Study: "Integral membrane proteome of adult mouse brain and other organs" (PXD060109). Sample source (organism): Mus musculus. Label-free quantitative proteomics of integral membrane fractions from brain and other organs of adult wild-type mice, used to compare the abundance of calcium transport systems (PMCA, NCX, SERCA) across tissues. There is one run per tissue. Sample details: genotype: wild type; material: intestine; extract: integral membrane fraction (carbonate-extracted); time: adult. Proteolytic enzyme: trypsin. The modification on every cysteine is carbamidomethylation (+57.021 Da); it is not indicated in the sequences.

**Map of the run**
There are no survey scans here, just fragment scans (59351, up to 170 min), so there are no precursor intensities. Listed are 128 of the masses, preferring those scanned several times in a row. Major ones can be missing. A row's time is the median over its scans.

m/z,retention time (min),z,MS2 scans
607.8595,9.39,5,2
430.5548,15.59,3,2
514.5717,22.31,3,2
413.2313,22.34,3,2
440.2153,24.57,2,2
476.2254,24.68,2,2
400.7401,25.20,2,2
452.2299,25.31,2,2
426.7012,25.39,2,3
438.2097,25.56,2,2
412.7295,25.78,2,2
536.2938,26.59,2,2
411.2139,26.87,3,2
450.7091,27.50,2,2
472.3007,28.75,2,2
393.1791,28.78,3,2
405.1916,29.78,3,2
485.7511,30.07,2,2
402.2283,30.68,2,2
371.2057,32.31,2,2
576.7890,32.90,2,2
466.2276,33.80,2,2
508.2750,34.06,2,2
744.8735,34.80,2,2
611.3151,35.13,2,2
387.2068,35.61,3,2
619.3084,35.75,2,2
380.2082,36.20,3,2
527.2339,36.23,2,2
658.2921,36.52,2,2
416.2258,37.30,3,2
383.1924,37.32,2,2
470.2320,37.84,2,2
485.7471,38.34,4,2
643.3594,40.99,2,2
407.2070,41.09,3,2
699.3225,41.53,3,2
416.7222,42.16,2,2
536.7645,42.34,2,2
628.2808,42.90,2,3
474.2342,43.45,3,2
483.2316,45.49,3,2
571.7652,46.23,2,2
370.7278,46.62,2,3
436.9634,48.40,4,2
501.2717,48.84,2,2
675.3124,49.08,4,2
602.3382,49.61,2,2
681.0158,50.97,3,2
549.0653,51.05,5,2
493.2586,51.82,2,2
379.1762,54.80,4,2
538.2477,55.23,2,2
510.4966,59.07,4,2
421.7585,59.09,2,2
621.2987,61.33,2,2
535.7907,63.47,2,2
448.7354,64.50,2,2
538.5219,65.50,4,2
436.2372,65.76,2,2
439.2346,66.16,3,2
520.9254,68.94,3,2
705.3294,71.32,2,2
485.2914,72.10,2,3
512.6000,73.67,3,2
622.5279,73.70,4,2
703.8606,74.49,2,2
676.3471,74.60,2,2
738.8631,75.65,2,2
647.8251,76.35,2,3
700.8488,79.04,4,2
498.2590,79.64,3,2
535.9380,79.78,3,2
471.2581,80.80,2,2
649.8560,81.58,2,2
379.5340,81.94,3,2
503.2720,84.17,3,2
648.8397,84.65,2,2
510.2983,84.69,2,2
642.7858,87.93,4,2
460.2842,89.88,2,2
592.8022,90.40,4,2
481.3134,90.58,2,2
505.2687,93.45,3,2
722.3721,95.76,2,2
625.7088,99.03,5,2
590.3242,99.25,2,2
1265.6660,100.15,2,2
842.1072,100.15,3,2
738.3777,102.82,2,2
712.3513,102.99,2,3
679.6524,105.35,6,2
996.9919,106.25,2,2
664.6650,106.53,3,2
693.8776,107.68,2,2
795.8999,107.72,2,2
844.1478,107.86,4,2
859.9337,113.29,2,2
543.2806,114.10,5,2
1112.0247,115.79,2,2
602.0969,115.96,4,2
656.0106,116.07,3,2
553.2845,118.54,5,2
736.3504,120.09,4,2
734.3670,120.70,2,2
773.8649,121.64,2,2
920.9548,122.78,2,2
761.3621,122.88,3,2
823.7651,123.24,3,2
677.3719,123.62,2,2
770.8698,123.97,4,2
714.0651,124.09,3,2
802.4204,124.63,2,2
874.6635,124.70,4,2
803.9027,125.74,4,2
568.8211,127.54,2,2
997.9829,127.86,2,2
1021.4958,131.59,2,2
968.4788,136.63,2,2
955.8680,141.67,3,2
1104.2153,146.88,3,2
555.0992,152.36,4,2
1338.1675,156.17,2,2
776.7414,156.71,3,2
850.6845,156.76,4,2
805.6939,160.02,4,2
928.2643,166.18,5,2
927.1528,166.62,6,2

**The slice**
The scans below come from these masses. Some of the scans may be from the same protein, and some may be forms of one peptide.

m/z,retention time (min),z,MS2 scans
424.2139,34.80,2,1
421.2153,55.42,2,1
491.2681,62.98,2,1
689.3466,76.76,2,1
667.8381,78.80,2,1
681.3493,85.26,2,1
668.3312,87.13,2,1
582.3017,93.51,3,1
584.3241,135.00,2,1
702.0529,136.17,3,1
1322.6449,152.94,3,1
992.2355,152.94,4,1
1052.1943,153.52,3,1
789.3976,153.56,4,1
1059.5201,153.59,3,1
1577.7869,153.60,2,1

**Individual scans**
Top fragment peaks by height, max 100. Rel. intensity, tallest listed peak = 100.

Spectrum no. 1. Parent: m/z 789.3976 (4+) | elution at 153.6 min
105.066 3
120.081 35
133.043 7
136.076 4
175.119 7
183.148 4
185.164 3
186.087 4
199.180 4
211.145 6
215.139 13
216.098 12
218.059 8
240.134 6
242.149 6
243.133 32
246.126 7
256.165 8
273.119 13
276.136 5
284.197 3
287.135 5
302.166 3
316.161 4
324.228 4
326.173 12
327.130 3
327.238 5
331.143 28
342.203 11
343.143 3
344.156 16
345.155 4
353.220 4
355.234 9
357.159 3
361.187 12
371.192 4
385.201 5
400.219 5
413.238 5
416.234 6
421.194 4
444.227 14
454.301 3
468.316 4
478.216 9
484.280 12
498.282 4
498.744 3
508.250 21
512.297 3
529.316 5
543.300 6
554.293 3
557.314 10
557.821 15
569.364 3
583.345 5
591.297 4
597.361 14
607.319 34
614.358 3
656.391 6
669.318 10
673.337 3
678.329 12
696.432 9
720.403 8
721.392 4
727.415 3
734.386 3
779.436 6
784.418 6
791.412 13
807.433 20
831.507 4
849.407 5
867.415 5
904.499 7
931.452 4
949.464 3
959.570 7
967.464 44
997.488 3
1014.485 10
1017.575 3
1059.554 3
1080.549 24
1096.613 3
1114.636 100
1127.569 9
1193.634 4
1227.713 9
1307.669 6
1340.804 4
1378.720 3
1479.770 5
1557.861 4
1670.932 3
Ion assignments:
y1 +R 175.119
y3 +GE 361.187
y4 +F 508.250
y5 +V 607.319
y6 +I 720.403
y7 +S 807.433
y8 +C 967.464
y9 +I 1080.549
y10 +I 1193.634
y11 +N 1307.669
y12 +A 1378.720
y13 +T 1479.770
b2 +SQ 216.098
b3 +G 273.119
b4 +A 344.156
b6 +PL 554.293
b7 +D 669.318
b9 +PT 867.415
b10 +F 1014.485
b11 +L 1127.569
y2-17 287.135
y8-18 949.464
b4-17 327.130
b9-18 849.407
a4 316.161
int(PLD) 326.173
int(ITAN) 400.219
int(PTFLFQ) 734.386
immonium F 120.081
immonium C(cam) 133.043
Rank 1: SQGAPLDPTFLFQCITANIICSIVFGER [0.99]
Another precursor seems to contribute: LEVAALVLGCLIPLILSIGHQH, charge 3, m/z 789.46; its peaks: b2 243.133, b3 342.203, b4 413.238, y3 421.194, y4 478.216, b5 484.280, y5 591.297, b6 597.361, y6 678.329, b7 696.432, y7 791.412, y8 904.499, y10 1114.636, y11 1227.713, y12 1340.804, y14 1557.861, y15 1670.932

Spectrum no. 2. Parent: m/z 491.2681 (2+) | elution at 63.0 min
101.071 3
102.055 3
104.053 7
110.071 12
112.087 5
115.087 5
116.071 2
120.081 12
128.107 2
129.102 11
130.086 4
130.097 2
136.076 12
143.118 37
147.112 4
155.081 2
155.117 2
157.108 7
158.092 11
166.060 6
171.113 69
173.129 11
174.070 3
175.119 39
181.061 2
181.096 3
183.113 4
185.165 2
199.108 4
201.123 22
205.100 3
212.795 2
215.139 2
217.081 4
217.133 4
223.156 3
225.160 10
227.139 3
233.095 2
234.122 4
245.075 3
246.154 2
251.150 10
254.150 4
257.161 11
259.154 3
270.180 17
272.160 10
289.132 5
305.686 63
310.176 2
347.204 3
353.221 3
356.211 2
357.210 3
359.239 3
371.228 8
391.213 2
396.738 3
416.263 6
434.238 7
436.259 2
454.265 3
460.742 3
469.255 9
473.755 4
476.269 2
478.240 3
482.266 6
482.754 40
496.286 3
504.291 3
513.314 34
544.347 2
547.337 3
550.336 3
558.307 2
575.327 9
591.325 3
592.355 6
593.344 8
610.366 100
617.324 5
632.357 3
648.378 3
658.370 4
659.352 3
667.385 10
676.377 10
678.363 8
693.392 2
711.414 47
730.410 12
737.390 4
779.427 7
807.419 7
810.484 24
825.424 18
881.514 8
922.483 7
Ion assignments:
y1 +R 175.119
y4 +ATM 478.240
y5 +L 591.325
y6 +S 678.363
y7 +F 825.424
b3 +RFS 391.213
b4 +L 504.291
b5 +A 575.327
b6 +T 676.377
b7 +M 807.419
y1-18 157.108
y1-17 158.092
y2-17 289.132
b5-17 558.307
b6-18 658.370
b6-17 659.352
a5 547.337
a6 648.378
a7 779.427
precursor-18^2+ 482.266
precursor-17^2+ 482.754
int(SLA-18) 254.150
int(SLA) 272.160
immonium M 104.053
immonium R-17 112.087
immonium F 120.081
Rank 1: RFSLATMR [0.99]

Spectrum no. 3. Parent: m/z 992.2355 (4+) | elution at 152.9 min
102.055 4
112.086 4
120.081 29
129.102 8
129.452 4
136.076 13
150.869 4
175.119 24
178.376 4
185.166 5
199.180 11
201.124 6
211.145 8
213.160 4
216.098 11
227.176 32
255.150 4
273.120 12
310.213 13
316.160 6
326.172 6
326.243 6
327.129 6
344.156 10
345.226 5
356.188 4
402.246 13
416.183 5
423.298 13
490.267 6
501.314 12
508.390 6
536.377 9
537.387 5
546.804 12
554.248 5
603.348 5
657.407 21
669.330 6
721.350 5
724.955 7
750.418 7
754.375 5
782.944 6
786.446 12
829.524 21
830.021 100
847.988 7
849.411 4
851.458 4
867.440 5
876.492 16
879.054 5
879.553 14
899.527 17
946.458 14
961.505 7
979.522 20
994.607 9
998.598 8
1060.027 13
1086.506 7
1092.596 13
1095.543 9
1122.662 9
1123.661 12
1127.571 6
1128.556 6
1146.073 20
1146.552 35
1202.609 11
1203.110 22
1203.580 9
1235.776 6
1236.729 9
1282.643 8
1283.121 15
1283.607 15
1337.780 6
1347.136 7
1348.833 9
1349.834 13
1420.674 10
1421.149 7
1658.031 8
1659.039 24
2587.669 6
Compared with scan 1, this peptide measures about 811.35 Da heavier. Recurring here: that scan's b2, b3, b4, b7, b11 and y1.
Ion assignments:
y1 +R 175.119
y4 +YTD 554.248
y15^2+ 946.458
y17^2+ +NI 1060.027
y18^2+ +A 1095.543
y19^2+ +T 1146.073
y20^2+ +I 1202.609
y21^2+ +C 1282.643
b2 +SQ 216.098
b3 +G 273.120
b4 +A 344.156
b7 +PLD 669.330
b11 1127.571
b4-17 327.129
b9-18 849.411
a4 316.160
int(PLD) 326.172
immonium E 102.055
immonium F 120.081
immonium Y 136.076
y20^2+ iso1 1203.110
Rank 1: SQGAPLDPTFLFQCITANIICSIVFGERFEYTDR [0.90]

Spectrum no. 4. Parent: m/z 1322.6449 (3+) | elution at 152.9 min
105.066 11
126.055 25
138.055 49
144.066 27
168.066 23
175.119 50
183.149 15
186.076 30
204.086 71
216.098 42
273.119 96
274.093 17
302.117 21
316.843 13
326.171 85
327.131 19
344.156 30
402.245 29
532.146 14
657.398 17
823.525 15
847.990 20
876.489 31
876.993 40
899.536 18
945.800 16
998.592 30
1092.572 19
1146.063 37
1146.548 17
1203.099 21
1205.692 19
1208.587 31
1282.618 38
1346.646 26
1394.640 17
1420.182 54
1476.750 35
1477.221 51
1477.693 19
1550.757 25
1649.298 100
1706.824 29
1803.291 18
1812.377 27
Same neutral mass as scan 3, in a different charge state and at about the same time. The peaks in common include that scan's b2, b3, b4, y1, y19^2+ and y21^2+.
Ion assignments:
y1 +R 175.119
y19^2+ 1146.063
y21^2+ +CI 1282.618
y22^2+ +Q 1346.646
y23^2+ +F 1420.182
y27^2+ 1649.298
b2 +SQ 216.098
b3 +G 273.119
b4 +A 344.156
b30^2+ 1706.824
b4-17 327.131
int(PLD) 326.171
Rank 1: SQGAPLDPTFLFQCITANIICSIVFGERFEYTDR [0.90]

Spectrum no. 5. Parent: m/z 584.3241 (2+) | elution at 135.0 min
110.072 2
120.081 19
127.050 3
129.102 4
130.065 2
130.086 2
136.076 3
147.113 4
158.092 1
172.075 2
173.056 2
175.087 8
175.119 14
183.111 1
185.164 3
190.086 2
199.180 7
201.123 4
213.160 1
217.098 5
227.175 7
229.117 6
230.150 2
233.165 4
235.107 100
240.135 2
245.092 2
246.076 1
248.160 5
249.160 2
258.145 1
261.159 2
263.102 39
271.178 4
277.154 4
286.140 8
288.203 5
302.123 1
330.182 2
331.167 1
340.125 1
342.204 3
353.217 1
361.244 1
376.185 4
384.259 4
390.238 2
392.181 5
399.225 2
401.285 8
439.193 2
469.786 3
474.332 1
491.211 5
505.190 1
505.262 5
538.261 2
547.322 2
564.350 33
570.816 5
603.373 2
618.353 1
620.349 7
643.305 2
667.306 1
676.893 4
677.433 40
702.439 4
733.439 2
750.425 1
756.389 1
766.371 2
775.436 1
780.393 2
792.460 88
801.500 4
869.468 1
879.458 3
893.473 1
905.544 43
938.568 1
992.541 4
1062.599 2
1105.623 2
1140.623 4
Ion assignments:
y1 +R 175.119
y2 +L 288.203
y3 +L 401.285
y4 +Y 564.350
y5 +I 677.433
y6 +D 792.460
y7 +I 905.544
b2 +DF 263.102
b3 +I 376.185
b4 +D 491.211
y1-17 158.092
y2-17 271.178
y3-17 384.259
y4-17 547.322
y6-17 775.436
b2-18 245.092
a2 235.107
int(LL-28) 199.180
int(ID-28) 201.123
int(LL) 227.175
int(ID) 229.117
int(FI-28) 233.165
int(IY-28) 249.160
int(FI) 261.159
int(IY) 277.154
int(IDI) 342.204
int(IYL) 390.238
int(DIY) 392.181
int(IDIY) 505.262
immonium F 120.081
immonium Y 136.076
Rank 1: DFIDIYLLR [0.99]
Another precursor seems to contribute: GDILLVSDHVVELLTK, charge 3, m/z 584.34; its peaks: y1 147.113, b2 173.056, y2 248.160, b3 286.140, y3 361.244, b4 399.225, y5 603.373, y6 702.439, y8 938.568, y10 1140.623

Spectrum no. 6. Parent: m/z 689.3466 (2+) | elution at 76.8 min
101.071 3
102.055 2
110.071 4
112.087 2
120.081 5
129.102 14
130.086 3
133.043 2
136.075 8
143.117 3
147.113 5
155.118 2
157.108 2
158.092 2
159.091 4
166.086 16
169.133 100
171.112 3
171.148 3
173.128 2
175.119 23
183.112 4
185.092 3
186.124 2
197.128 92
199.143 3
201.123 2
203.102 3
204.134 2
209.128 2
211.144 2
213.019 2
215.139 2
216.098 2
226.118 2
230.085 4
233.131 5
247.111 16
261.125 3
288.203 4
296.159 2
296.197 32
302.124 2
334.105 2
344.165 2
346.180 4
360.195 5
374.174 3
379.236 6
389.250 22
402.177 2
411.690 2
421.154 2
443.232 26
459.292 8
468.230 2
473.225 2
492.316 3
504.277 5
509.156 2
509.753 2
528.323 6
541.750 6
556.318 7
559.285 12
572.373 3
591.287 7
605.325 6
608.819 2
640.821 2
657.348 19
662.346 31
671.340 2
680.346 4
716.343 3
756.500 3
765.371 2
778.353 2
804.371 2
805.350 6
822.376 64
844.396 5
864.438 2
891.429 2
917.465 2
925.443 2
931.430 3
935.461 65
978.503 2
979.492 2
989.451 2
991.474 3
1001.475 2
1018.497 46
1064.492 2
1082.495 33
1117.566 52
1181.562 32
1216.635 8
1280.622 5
Ion assignments:
y1 +R 175.119
y2 +I 288.203
y3 +T 389.250
y4 +D 504.277
y5 +T 605.325
y6 +G 662.346
y7 +C 822.376
y7^2+ 411.690
y8 +L 935.461
y8^2+ 468.230
y9 +M[+15.9949] 1082.495
y9^2+ 541.750
y10 +V 1181.562
y10^2+ 591.287
y11 +V 1280.622
y11^2+ 640.821
b2 +PV 197.128
b3 +V 296.197
b4 +M[+15.9949] 443.232
b5 +L 556.318
b6 +C 716.343
b9 +GTD 989.451
y1-18 157.108
y1-17 158.092
y7-18 804.371
y7-17 805.350
y9-64 1018.497
y9-18 1064.492
y9-64^2+ 509.753
y10-64 1117.566
y10-64^2+ 559.285
y11-64 1216.635
y11-64^2+ 608.819
b4-64 379.236
b5-64 492.316
b9-64 925.443
a2 169.133
a5 528.323
precursor-64^2+ 657.348
precursor-18^2+ 680.346
int(VV-28) 171.148
int(VV) 199.143
int(TI) 215.139
int(M[+15.9949]L-28) 233.131
int(VM[+15.9949]) 247.111
int(M[+15.9949]L) 261.125
int(VVM[+15.9949]) 346.180
int(VM[+15.9949]L) 360.195
int(M[+15.9949]LC) 421.154
immonium R-17 112.087
immonium C(cam) 133.043
Rank 1: PVVM[+15.9949]LCGTDTIR [0.99]

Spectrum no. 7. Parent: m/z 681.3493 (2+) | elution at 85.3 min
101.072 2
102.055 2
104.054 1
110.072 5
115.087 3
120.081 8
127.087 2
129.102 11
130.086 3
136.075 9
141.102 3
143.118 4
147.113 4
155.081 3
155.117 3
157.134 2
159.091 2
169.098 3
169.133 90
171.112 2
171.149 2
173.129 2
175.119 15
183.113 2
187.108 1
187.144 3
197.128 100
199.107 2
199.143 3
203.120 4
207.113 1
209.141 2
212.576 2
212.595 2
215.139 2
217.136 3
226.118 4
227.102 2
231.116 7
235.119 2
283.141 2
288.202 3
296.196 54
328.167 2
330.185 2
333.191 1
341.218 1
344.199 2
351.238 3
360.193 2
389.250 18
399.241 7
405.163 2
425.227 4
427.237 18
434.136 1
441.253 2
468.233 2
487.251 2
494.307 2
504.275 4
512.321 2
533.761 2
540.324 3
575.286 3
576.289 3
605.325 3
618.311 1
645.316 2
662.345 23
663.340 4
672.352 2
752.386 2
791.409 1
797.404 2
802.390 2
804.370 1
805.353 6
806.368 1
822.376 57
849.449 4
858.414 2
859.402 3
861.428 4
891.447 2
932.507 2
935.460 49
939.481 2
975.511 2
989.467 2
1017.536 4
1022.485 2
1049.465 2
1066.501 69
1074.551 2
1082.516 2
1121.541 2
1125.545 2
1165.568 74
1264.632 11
Against scan 6, the neutral mass is about 15.99 Da lighter. Shared peaks include scan 6's y2, y3, y4, y5, y6, y7, y8 and y8^2+. Moved by the same mass: scan 6's b4 to 427.237, b5 to 540.324, y9 to 1066.501, y10 to 1165.568, y11 to 1264.632.
Ion assignments:
y1 +R 175.119
y2 +I 288.202
y3 +T 389.250
y4 +D 504.275
y5 +T 605.325
y6 +G 662.345
y7 +C 822.376
y8 +L 935.460
y8^2+ 468.233
y9 +M 1066.501
y10 +V 1165.568
y11 +V 1264.632
b2 +PV 197.128
b3 +V 296.196
b4 +M 427.237
b5 +L 540.324
b8 +CGT 858.414
y4-17 487.251
y6-17 645.316
y7-18 804.370
y7-17 805.353
y9-17 1049.465
a2 169.133
a4 399.241
int(VV-28) 171.149
int(TI-28) 187.144
int(VV) 199.143
int(VM-28) 203.120
int(TI) 215.139
int(VM) 231.116
int(VVM) 330.185
int(VML) 344.199
int(MLC) 405.163
int(CGTD) 434.136
immonium M 104.054
Rank 1: PVVMLCGTDTIR [0.99]

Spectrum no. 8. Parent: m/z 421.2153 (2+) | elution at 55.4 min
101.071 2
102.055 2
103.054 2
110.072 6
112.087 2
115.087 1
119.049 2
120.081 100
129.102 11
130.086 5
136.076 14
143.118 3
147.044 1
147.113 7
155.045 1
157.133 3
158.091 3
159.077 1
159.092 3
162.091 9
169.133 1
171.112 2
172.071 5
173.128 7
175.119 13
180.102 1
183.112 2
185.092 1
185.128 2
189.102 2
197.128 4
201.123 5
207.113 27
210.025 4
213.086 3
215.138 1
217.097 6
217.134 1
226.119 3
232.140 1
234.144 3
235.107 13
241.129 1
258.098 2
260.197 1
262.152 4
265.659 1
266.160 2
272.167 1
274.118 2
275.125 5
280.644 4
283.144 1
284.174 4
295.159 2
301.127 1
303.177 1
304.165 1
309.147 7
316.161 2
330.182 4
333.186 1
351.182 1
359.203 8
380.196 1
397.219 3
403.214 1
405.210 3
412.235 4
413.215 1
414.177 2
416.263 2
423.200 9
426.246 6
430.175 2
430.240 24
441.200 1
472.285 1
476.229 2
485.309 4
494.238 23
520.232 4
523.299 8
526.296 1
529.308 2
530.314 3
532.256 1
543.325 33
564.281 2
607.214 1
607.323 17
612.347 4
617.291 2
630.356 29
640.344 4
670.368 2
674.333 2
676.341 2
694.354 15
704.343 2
Ion assignments:
y1 +R 175.119
y3 +TM[+15.9949] 423.200
y4 +A 494.238
y5 +L 607.323
y5^2+ 304.165
y6 +S 694.354
b2 +FS 235.107
y1-17 158.091
y3-64 359.203
y4-64 430.240
y4-18 476.229
y5-64 543.325
y5-64^2+ 272.167
y5-18^2+ 295.159
y6-64 630.356
y6-18 676.341
b2-18 217.097
b3-18 330.182
a2 207.113
int(LA-28) 157.133
int(SL-28) 173.128
int(SL-18) 183.112
int(LA) 185.128
int(SL) 201.123
immonium R-17 112.087
immonium F 120.081
Rank 1: FSLATM[+15.9949]R [0.98]

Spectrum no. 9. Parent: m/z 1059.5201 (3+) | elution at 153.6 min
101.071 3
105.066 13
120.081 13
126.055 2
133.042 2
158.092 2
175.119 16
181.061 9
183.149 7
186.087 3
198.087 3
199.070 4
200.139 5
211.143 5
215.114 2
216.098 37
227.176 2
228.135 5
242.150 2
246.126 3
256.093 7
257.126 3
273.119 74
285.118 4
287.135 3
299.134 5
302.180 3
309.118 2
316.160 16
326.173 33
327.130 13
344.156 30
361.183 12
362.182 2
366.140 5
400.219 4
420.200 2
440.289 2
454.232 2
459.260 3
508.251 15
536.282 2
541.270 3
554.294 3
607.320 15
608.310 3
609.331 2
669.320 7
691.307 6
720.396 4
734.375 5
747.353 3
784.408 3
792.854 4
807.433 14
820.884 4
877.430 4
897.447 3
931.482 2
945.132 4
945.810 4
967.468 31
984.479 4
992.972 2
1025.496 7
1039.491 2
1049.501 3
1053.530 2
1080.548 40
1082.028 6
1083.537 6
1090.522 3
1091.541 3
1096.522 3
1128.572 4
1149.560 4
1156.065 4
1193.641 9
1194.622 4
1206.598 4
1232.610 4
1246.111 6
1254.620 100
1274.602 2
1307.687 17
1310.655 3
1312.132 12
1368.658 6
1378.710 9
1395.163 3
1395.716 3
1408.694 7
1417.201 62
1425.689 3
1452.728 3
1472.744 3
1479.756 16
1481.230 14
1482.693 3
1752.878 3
Ion assignments: none
Rank 1: unidentified

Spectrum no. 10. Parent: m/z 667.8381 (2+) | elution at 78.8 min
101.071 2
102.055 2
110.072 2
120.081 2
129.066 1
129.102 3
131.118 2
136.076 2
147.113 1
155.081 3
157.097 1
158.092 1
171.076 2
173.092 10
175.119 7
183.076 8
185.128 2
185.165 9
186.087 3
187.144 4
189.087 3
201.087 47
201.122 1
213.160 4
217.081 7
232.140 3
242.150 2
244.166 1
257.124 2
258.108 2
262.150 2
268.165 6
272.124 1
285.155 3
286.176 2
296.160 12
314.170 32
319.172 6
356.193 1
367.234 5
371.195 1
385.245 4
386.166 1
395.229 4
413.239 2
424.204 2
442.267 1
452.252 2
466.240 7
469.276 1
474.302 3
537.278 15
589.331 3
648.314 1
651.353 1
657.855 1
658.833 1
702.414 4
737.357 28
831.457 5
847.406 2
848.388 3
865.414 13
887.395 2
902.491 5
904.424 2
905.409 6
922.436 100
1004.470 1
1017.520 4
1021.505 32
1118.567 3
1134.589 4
Ion assignments:
y1 +R 175.119
y2 +G 232.140
y3 +S 319.172
y4 +F 466.240
y5 +A 537.278
y7 +AE 737.357
y8 +Q 865.414
y9 +G 922.436
y10 +V 1021.505
y11 +L 1134.589
b2 +EA 201.087
b3 +L 314.170
b4 +V 413.239
y1-17 158.092
y6-18 648.314
y8-18 847.406
y8-17 848.388
y8-18^2+ 424.204
y9-18 904.424
y9-17 905.409
y10-17 1004.470
b2-18 183.076
b3-18 296.160
b4-18 395.229
b5-18 452.252
a1 102.055
a2 173.092
a3 286.176
a4 385.245
precursor-18^2+ 658.833
int(VG-28) 129.102
int(VG) 157.097
int(AL) 185.128
int(LV-28) 185.165
int(GQ) 186.087
int(LV) 213.160
int(GQA) 257.124
int(AEA) 272.124
int(VGQ) 285.155
int(VGQA) 356.193
int(GQAE) 386.166
immonium Q 101.071
immonium F 120.081
Rank 1: EALVGQAEAFSGR [0.99]

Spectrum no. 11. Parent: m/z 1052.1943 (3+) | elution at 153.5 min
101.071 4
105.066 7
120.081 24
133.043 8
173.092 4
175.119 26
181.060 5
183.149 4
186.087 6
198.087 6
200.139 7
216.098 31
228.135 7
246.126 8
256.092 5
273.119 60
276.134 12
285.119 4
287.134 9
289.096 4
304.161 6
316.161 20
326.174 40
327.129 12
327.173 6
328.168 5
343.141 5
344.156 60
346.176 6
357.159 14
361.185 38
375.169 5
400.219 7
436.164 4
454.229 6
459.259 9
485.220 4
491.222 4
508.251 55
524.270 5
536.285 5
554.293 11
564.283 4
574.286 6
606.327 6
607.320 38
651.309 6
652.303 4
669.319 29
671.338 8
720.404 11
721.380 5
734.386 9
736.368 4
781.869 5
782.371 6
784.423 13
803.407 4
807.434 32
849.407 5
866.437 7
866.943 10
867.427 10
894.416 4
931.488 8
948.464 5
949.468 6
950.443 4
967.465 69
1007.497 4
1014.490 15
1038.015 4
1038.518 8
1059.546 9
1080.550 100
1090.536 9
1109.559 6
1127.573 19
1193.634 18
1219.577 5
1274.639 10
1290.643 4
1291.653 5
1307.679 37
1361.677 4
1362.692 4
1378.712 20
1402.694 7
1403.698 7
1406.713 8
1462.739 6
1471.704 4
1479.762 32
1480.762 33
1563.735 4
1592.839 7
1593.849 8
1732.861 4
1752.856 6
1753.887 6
Same neutral mass as scan 1, at another charge and at about the same time. The peaks in common include scan 1's y6, y7, y8, y9, y10, y11, y12 and y13.
Ion assignments:
y1 +R 175.119
y2 +E 304.161
y3 +G 361.185
y4 +F 508.251
y5 +V 607.320
y6 +I 720.404
y7 +S 807.434
y8 +C 967.465
y9 +I 1080.550
y10 +I 1193.634
y11 +N 1307.679
y12 +A 1378.712
y13 +T 1479.762
y14 +I 1592.839
b2 +SQ 216.098
b3 +G 273.119
b4 +A 344.156
b6 +PL 554.293
b7 +D 669.319
b9 +PT 867.427
b10 +F 1014.490
b11 +L 1127.573
b12 +F 1274.639
b13 +Q 1402.694
y2-17 287.134
y4-17 491.222
y8-17 950.443
y11-17 1290.643
y12-17 1361.677
y13-17 1462.739
b2-18 198.087
b3-17 256.092
b4-17 327.129
b6-18 536.285
b7-18 651.309
b9-18 849.407
b11-18 1109.559
a4 316.161
int(TA) 173.092
int(QG) 186.087
int(NI-28) 200.139
int(NI) 228.135
int(FQ) 276.134
int(QC) 289.096
int(PTF) 346.176
int(CIT-18) 357.159
int(CIT) 375.169
int(ITAN) 400.219
int(FQC) 436.164
int(PTFL) 459.259
int(PLDPT) 524.270
int(PTFLF) 606.327
int(PLDPTF) 671.338
int(PTFLFQ) 734.386
immonium Q 101.071
immonium F 120.081
immonium C(cam) 133.043
y11-17 iso1 1291.653
y12-17 iso1 1362.692
b13 iso1 1403.698
y13 iso1 1480.762
y14 iso1 1593.849
Rank 1: SQGAPLDPTFLFQCITANIICSIVFGER [0.99]

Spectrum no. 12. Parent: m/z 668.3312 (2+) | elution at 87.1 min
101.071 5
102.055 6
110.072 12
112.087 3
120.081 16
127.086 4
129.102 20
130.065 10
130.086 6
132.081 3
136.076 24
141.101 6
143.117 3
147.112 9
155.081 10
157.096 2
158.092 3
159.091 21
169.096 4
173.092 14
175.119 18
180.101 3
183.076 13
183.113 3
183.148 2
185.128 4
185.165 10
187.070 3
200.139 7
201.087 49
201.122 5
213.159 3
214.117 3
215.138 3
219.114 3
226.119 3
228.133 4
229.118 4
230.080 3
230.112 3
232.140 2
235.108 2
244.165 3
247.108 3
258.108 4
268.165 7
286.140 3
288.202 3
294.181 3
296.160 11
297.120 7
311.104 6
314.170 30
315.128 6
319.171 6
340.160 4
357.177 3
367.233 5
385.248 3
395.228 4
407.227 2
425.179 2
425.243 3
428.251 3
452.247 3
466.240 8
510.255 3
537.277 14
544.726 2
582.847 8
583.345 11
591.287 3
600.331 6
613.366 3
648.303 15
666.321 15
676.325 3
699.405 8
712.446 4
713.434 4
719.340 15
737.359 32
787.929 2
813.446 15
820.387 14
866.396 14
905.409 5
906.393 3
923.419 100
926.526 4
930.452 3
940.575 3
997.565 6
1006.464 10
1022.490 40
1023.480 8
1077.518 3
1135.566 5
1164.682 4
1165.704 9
Relative to scan 10, the neutral mass is about 0.99 Da heavier. Recurring here: scan 10's b2, b3, y1, y2, y3, y4, y5 and y7. Moved by the same mass: that scan's y8 to 866.396, y9 to 923.419, y10 to 1022.490, y11 to 1135.566.
Ion assignments:
y1 +R 175.119
y2 +G 232.140
y3 +S 319.171
y4 +F 466.240
y5 +A 537.277
y6 +E 666.321
y7 +A 737.359
y8 +Q[+0.9840] 866.396
y9 +G 923.419
y10 +V 1022.490
y11 +L 1135.566
b2 +EA 201.087
b3 +L 314.170
y1-17 158.092
y6-18 648.303
y7-18 719.340
y9-18 905.409
y9-17 906.393
b2-18 183.076
b3-18 296.160
b4-18 395.228
b5-18 452.247
a1 102.055
a2 173.092
int(VG-28) 129.102
int(VG) 157.096
int(AL) 185.128
int(LV-28) 185.165
int(GQ[+0.9840]) 187.070
int(LV) 213.159
int(AF) 219.114
int(FS) 235.108
int(GQ[+0.9840]A) 258.108
int(VGQ[+0.9840]) 286.140
int(VGQ[+0.9840]A) 357.177
immonium R-17 112.087
immonium F 120.081
Rank 1: EALVGQ[+0.9840]AEAFSGR [0.99]

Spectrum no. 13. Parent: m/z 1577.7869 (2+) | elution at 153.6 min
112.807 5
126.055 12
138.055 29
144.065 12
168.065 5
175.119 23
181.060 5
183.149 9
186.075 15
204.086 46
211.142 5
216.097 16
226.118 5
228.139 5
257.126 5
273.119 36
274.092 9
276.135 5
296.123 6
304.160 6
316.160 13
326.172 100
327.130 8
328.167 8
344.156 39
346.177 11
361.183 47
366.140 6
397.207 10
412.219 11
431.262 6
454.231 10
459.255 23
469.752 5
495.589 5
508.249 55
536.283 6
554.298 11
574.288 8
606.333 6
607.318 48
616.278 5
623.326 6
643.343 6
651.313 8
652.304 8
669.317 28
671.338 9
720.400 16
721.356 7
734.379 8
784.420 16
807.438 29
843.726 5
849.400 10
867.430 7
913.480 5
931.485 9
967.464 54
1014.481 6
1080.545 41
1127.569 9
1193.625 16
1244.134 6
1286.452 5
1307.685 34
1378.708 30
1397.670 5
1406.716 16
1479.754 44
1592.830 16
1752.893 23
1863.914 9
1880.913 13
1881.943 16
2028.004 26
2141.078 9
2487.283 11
Same neutral mass as scan 11, in a different charge state and at about the same time. Shared peaks include scan 11's y7, y8, y9, y10, y11, y12, y13 and y14.
Ion assignments:
y1 +R 175.119
y2 +E 304.160
y3 +G 361.183
y4 +F 508.249
y5 +V 607.318
y6 +I 720.400
y7 +S 807.438
y8 +C 967.464
y9 +I 1080.545
y10 +I 1193.625
y11 +N 1307.685
y12 +A 1378.708
y13 +T 1479.754
y14 +I 1592.830
y15 +C 1752.893
y16 +Q 1880.913
y17 +F 2028.004
y18 +L 2141.078
b2 +SQ 216.097
b3 +G 273.119
b4 +A 344.156
b6 +PL 554.298
b7 +D 669.317
b9 +PT 867.430
b10 +F 1014.481
b11 +L 1127.569
y16-17 1863.914
b4-17 327.130
b6-18 536.283
b7-18 651.313
b9-18 849.400
a4 316.160
int(PL-28) 183.149
int(PL) 211.142
int(GAP) 226.118
int(QGA) 257.126
int(FQ) 276.135
int(PLD) 326.172
int(PTF-18) 328.167
int(PTF) 346.177
int(APLD) 397.207
int(PTFL) 459.255
int(PLDPTF) 671.338
int(PTFLFQ) 734.379
Rank 1: SQGAPLDPTFLFQCITANIICSIVFGER [0.99]

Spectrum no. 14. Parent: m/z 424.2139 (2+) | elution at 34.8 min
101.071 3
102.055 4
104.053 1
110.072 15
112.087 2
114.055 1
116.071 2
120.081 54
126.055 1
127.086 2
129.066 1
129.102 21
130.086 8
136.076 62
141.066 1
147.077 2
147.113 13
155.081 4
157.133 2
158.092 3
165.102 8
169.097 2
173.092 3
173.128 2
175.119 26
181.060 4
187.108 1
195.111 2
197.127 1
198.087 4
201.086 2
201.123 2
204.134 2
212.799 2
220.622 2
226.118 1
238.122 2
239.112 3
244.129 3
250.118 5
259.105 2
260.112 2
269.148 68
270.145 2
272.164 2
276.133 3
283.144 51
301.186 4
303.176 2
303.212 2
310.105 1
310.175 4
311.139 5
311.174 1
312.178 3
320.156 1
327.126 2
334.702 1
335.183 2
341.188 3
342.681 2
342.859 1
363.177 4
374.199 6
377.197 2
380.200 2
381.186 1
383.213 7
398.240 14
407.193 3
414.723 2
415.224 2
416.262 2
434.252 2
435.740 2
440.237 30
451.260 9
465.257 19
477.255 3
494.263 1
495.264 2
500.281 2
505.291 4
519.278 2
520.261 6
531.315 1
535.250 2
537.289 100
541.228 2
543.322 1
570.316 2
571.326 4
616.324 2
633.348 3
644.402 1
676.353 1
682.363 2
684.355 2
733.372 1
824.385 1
Ion assignments:
y1 +R 175.119
y2 +H 312.178
y3 +A 383.213
y4 +G 440.237
y4^2+ 220.622
y5 +P 537.289
y5^2+ 269.148
y6 +F 684.355
y6^2+ 342.681
b2 +YF 311.139
y1-17 158.092
y5-17 520.261
a2 283.144
a3 380.200
int(GA-28) 101.071
int(PG-28) 127.086
int(GA) 129.066
int(PG) 155.081
int(PGA) 226.118
int(PGAH) 363.177
immonium H 110.072
immonium R-17 112.087
immonium F 120.081
immonium Y 136.076
Rank 1: YFPGAHR [0.99]

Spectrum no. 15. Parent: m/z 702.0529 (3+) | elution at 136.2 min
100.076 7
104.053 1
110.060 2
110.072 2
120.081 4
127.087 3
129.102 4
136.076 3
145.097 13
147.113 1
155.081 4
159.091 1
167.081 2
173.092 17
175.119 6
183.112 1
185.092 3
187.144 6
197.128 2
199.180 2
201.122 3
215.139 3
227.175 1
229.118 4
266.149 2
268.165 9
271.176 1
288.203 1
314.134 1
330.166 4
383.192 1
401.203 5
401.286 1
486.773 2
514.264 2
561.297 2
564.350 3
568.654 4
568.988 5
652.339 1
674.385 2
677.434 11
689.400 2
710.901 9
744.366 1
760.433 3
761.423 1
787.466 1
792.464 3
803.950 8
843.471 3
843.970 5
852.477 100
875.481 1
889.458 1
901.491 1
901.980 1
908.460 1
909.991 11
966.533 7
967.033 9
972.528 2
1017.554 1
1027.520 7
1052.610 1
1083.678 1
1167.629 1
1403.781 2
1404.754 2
Against scan 5, the neutral mass is about 936.50 Da heavier. Recurring here: scan 5's y1, y2, y3, y4, y5 and y6.
Ion assignments:
y1 +R 175.119
y2 +L 288.203
y3 +L 401.286
y4 +Y 564.350
y5 +I 677.434
y6 +D 792.464
y8 +FI 1052.610
y9 +D 1167.629
y11^2+ +PR 710.901
y12^2+ +V 760.433
y13^2+ +S 803.950
y14^2+ +P 852.477
y15^2+ +D 909.991
y16^2+ +L 966.533
b2 +AT 173.092
b4 +LD 401.203
y2-17 271.176
y14-18^2+ 843.471
y14-17^2+ 843.970
b2-18 155.081
b3-18 268.165
b4-18 383.192
a2 145.097
int(PS-18) 167.081
int(PS) 185.092
int(TL-28) 187.144
int(VP) 197.128
int(LL-28) 199.180
int(LD-28) 201.122
int(TL) 215.139
int(LL) 227.175
int(LD) 229.118
int(TLD) 330.166
int(PSVPRD) 652.339
int(PRDFID) 744.366
immonium F 120.081
immonium Y 136.076
y16^2+ iso1 967.033
Rank 1: ATLDPSVPRDFIDIYLLR [0.99]

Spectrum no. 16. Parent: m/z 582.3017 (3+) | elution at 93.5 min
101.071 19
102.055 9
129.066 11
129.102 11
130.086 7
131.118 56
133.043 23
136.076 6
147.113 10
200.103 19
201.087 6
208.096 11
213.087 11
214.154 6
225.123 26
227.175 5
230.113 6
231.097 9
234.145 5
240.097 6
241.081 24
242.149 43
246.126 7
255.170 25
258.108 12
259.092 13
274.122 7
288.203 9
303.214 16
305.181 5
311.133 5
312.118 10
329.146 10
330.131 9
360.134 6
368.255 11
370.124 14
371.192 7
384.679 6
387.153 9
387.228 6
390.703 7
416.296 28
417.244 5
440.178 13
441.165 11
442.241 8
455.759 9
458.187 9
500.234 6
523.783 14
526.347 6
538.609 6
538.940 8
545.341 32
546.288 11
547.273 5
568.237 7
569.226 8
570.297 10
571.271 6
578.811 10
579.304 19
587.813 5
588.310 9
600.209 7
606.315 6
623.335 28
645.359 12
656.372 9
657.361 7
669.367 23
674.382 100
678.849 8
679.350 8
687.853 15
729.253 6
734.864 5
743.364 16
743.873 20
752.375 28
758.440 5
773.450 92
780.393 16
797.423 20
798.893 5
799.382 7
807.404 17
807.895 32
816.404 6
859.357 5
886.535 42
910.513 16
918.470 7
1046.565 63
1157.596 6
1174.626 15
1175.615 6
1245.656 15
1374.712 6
Ion assignments:
y1 +K 147.113
y2 +R 303.214
y3 +L 416.296
y4 +E 545.341
y5 +E 674.382
y6 +V 773.450
y6^2+ 387.228
y7 +L 886.535
y8 +C 1046.565
y8^2+ 523.783
y9 +Q 1174.626
y9^2+ 587.813
y10 +A 1245.656
y10^2+ 623.335
y11 +E 1374.712
y11^2+ 687.853
y12^2+ +E 752.375
y13^2+ +Q 816.404
b2 +IQ 242.149
b3 +E 371.192
b4 +E 500.234
b5 +A 571.271
b7 +QC 859.357
y1-18 129.102
y1-17 130.086
y5-18 656.372
y5-17 657.361
y9-17 1157.596
y9-18^2+ 578.811
y9-17^2+ 579.304
y11-18^2+ 678.849
y12-18^2+ 743.364
y13-18^2+ 807.404
y13-17^2+ 807.895
b2-17 225.123
a2 214.154
int(AQ) 200.103
int(EA) 201.087
int(QE-28) 230.113
int(EE-28) 231.097
int(QE-18) 240.097
int(EE-18) 241.081
int(CL-28) 246.126
int(QE) 258.108
int(EE) 259.092
int(CL) 274.122
int(EAQ-18) 311.133
int(EEA-18) 312.118
int(EAQ) 329.146
int(EEA) 330.131
int(AQC) 360.134
int(QEE) 387.153
int(QEEA) 458.187
immonium Q 101.071
immonium E 102.055
immonium C(cam) 133.043
y11-18^2+ iso1 679.350
Rank 1: IQEEAQCLVEELRK [0.99]

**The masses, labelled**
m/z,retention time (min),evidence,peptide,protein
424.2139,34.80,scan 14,YFPGAHR,Cyp2b10 (or a close relative)
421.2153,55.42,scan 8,FSLATM[+15.9949]R,Cyp2b10 (or a close relative)
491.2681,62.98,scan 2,RFSLATMR,Cyp2b10 (or a close relative)
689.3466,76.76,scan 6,PVVM[+15.9949]LCGTDTIR,Cyp2b10 (or a close relative)
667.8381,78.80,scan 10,EALVGQAEAFSGR,Cyp2b10
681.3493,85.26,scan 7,PVVMLCGTDTIR,Cyp2b10 (or a close relative)
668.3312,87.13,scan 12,EALVGQ[+0.9840]AEAFSGR,Cyp2b10
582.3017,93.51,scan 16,IQEEAQCLVEELRK,Cyp2b10
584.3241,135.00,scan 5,DFIDIYLLR,Cyp2b10
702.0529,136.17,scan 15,ATLDPSVPRDFIDIYLLR,Cyp2b10
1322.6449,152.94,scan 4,SQGAPLDPTFLFQCITANIICSIVFGERFEYTDR,Cyp2b10
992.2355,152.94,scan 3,SQGAPLDPTFLFQCITANIICSIVFGERFEYTDR,Cyp2b10
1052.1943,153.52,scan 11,SQGAPLDPTFLFQCITANIICSIVFGER,Cyp2b10
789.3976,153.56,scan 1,SQGAPLDPTFLFQCITANIICSIVFGER,Cyp2b10
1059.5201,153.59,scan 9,unassigned,-
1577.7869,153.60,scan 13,SQGAPLDPTFLFQCITANIICSIVFGER,Cyp2b10

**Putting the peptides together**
- Scans 1, 2, 3, 4, 5, 6, 7, 8, 10, 11, 12, 13, 14, 15 and 16: 10 peptides of Cytochrome P450 (Cyp2b10, G3X8Q9). These scans cover residues 74-98, 126-133, 146-193, 226-232 and 254-271 of its 500 residues. 4 of the peptides could also come from a close relative.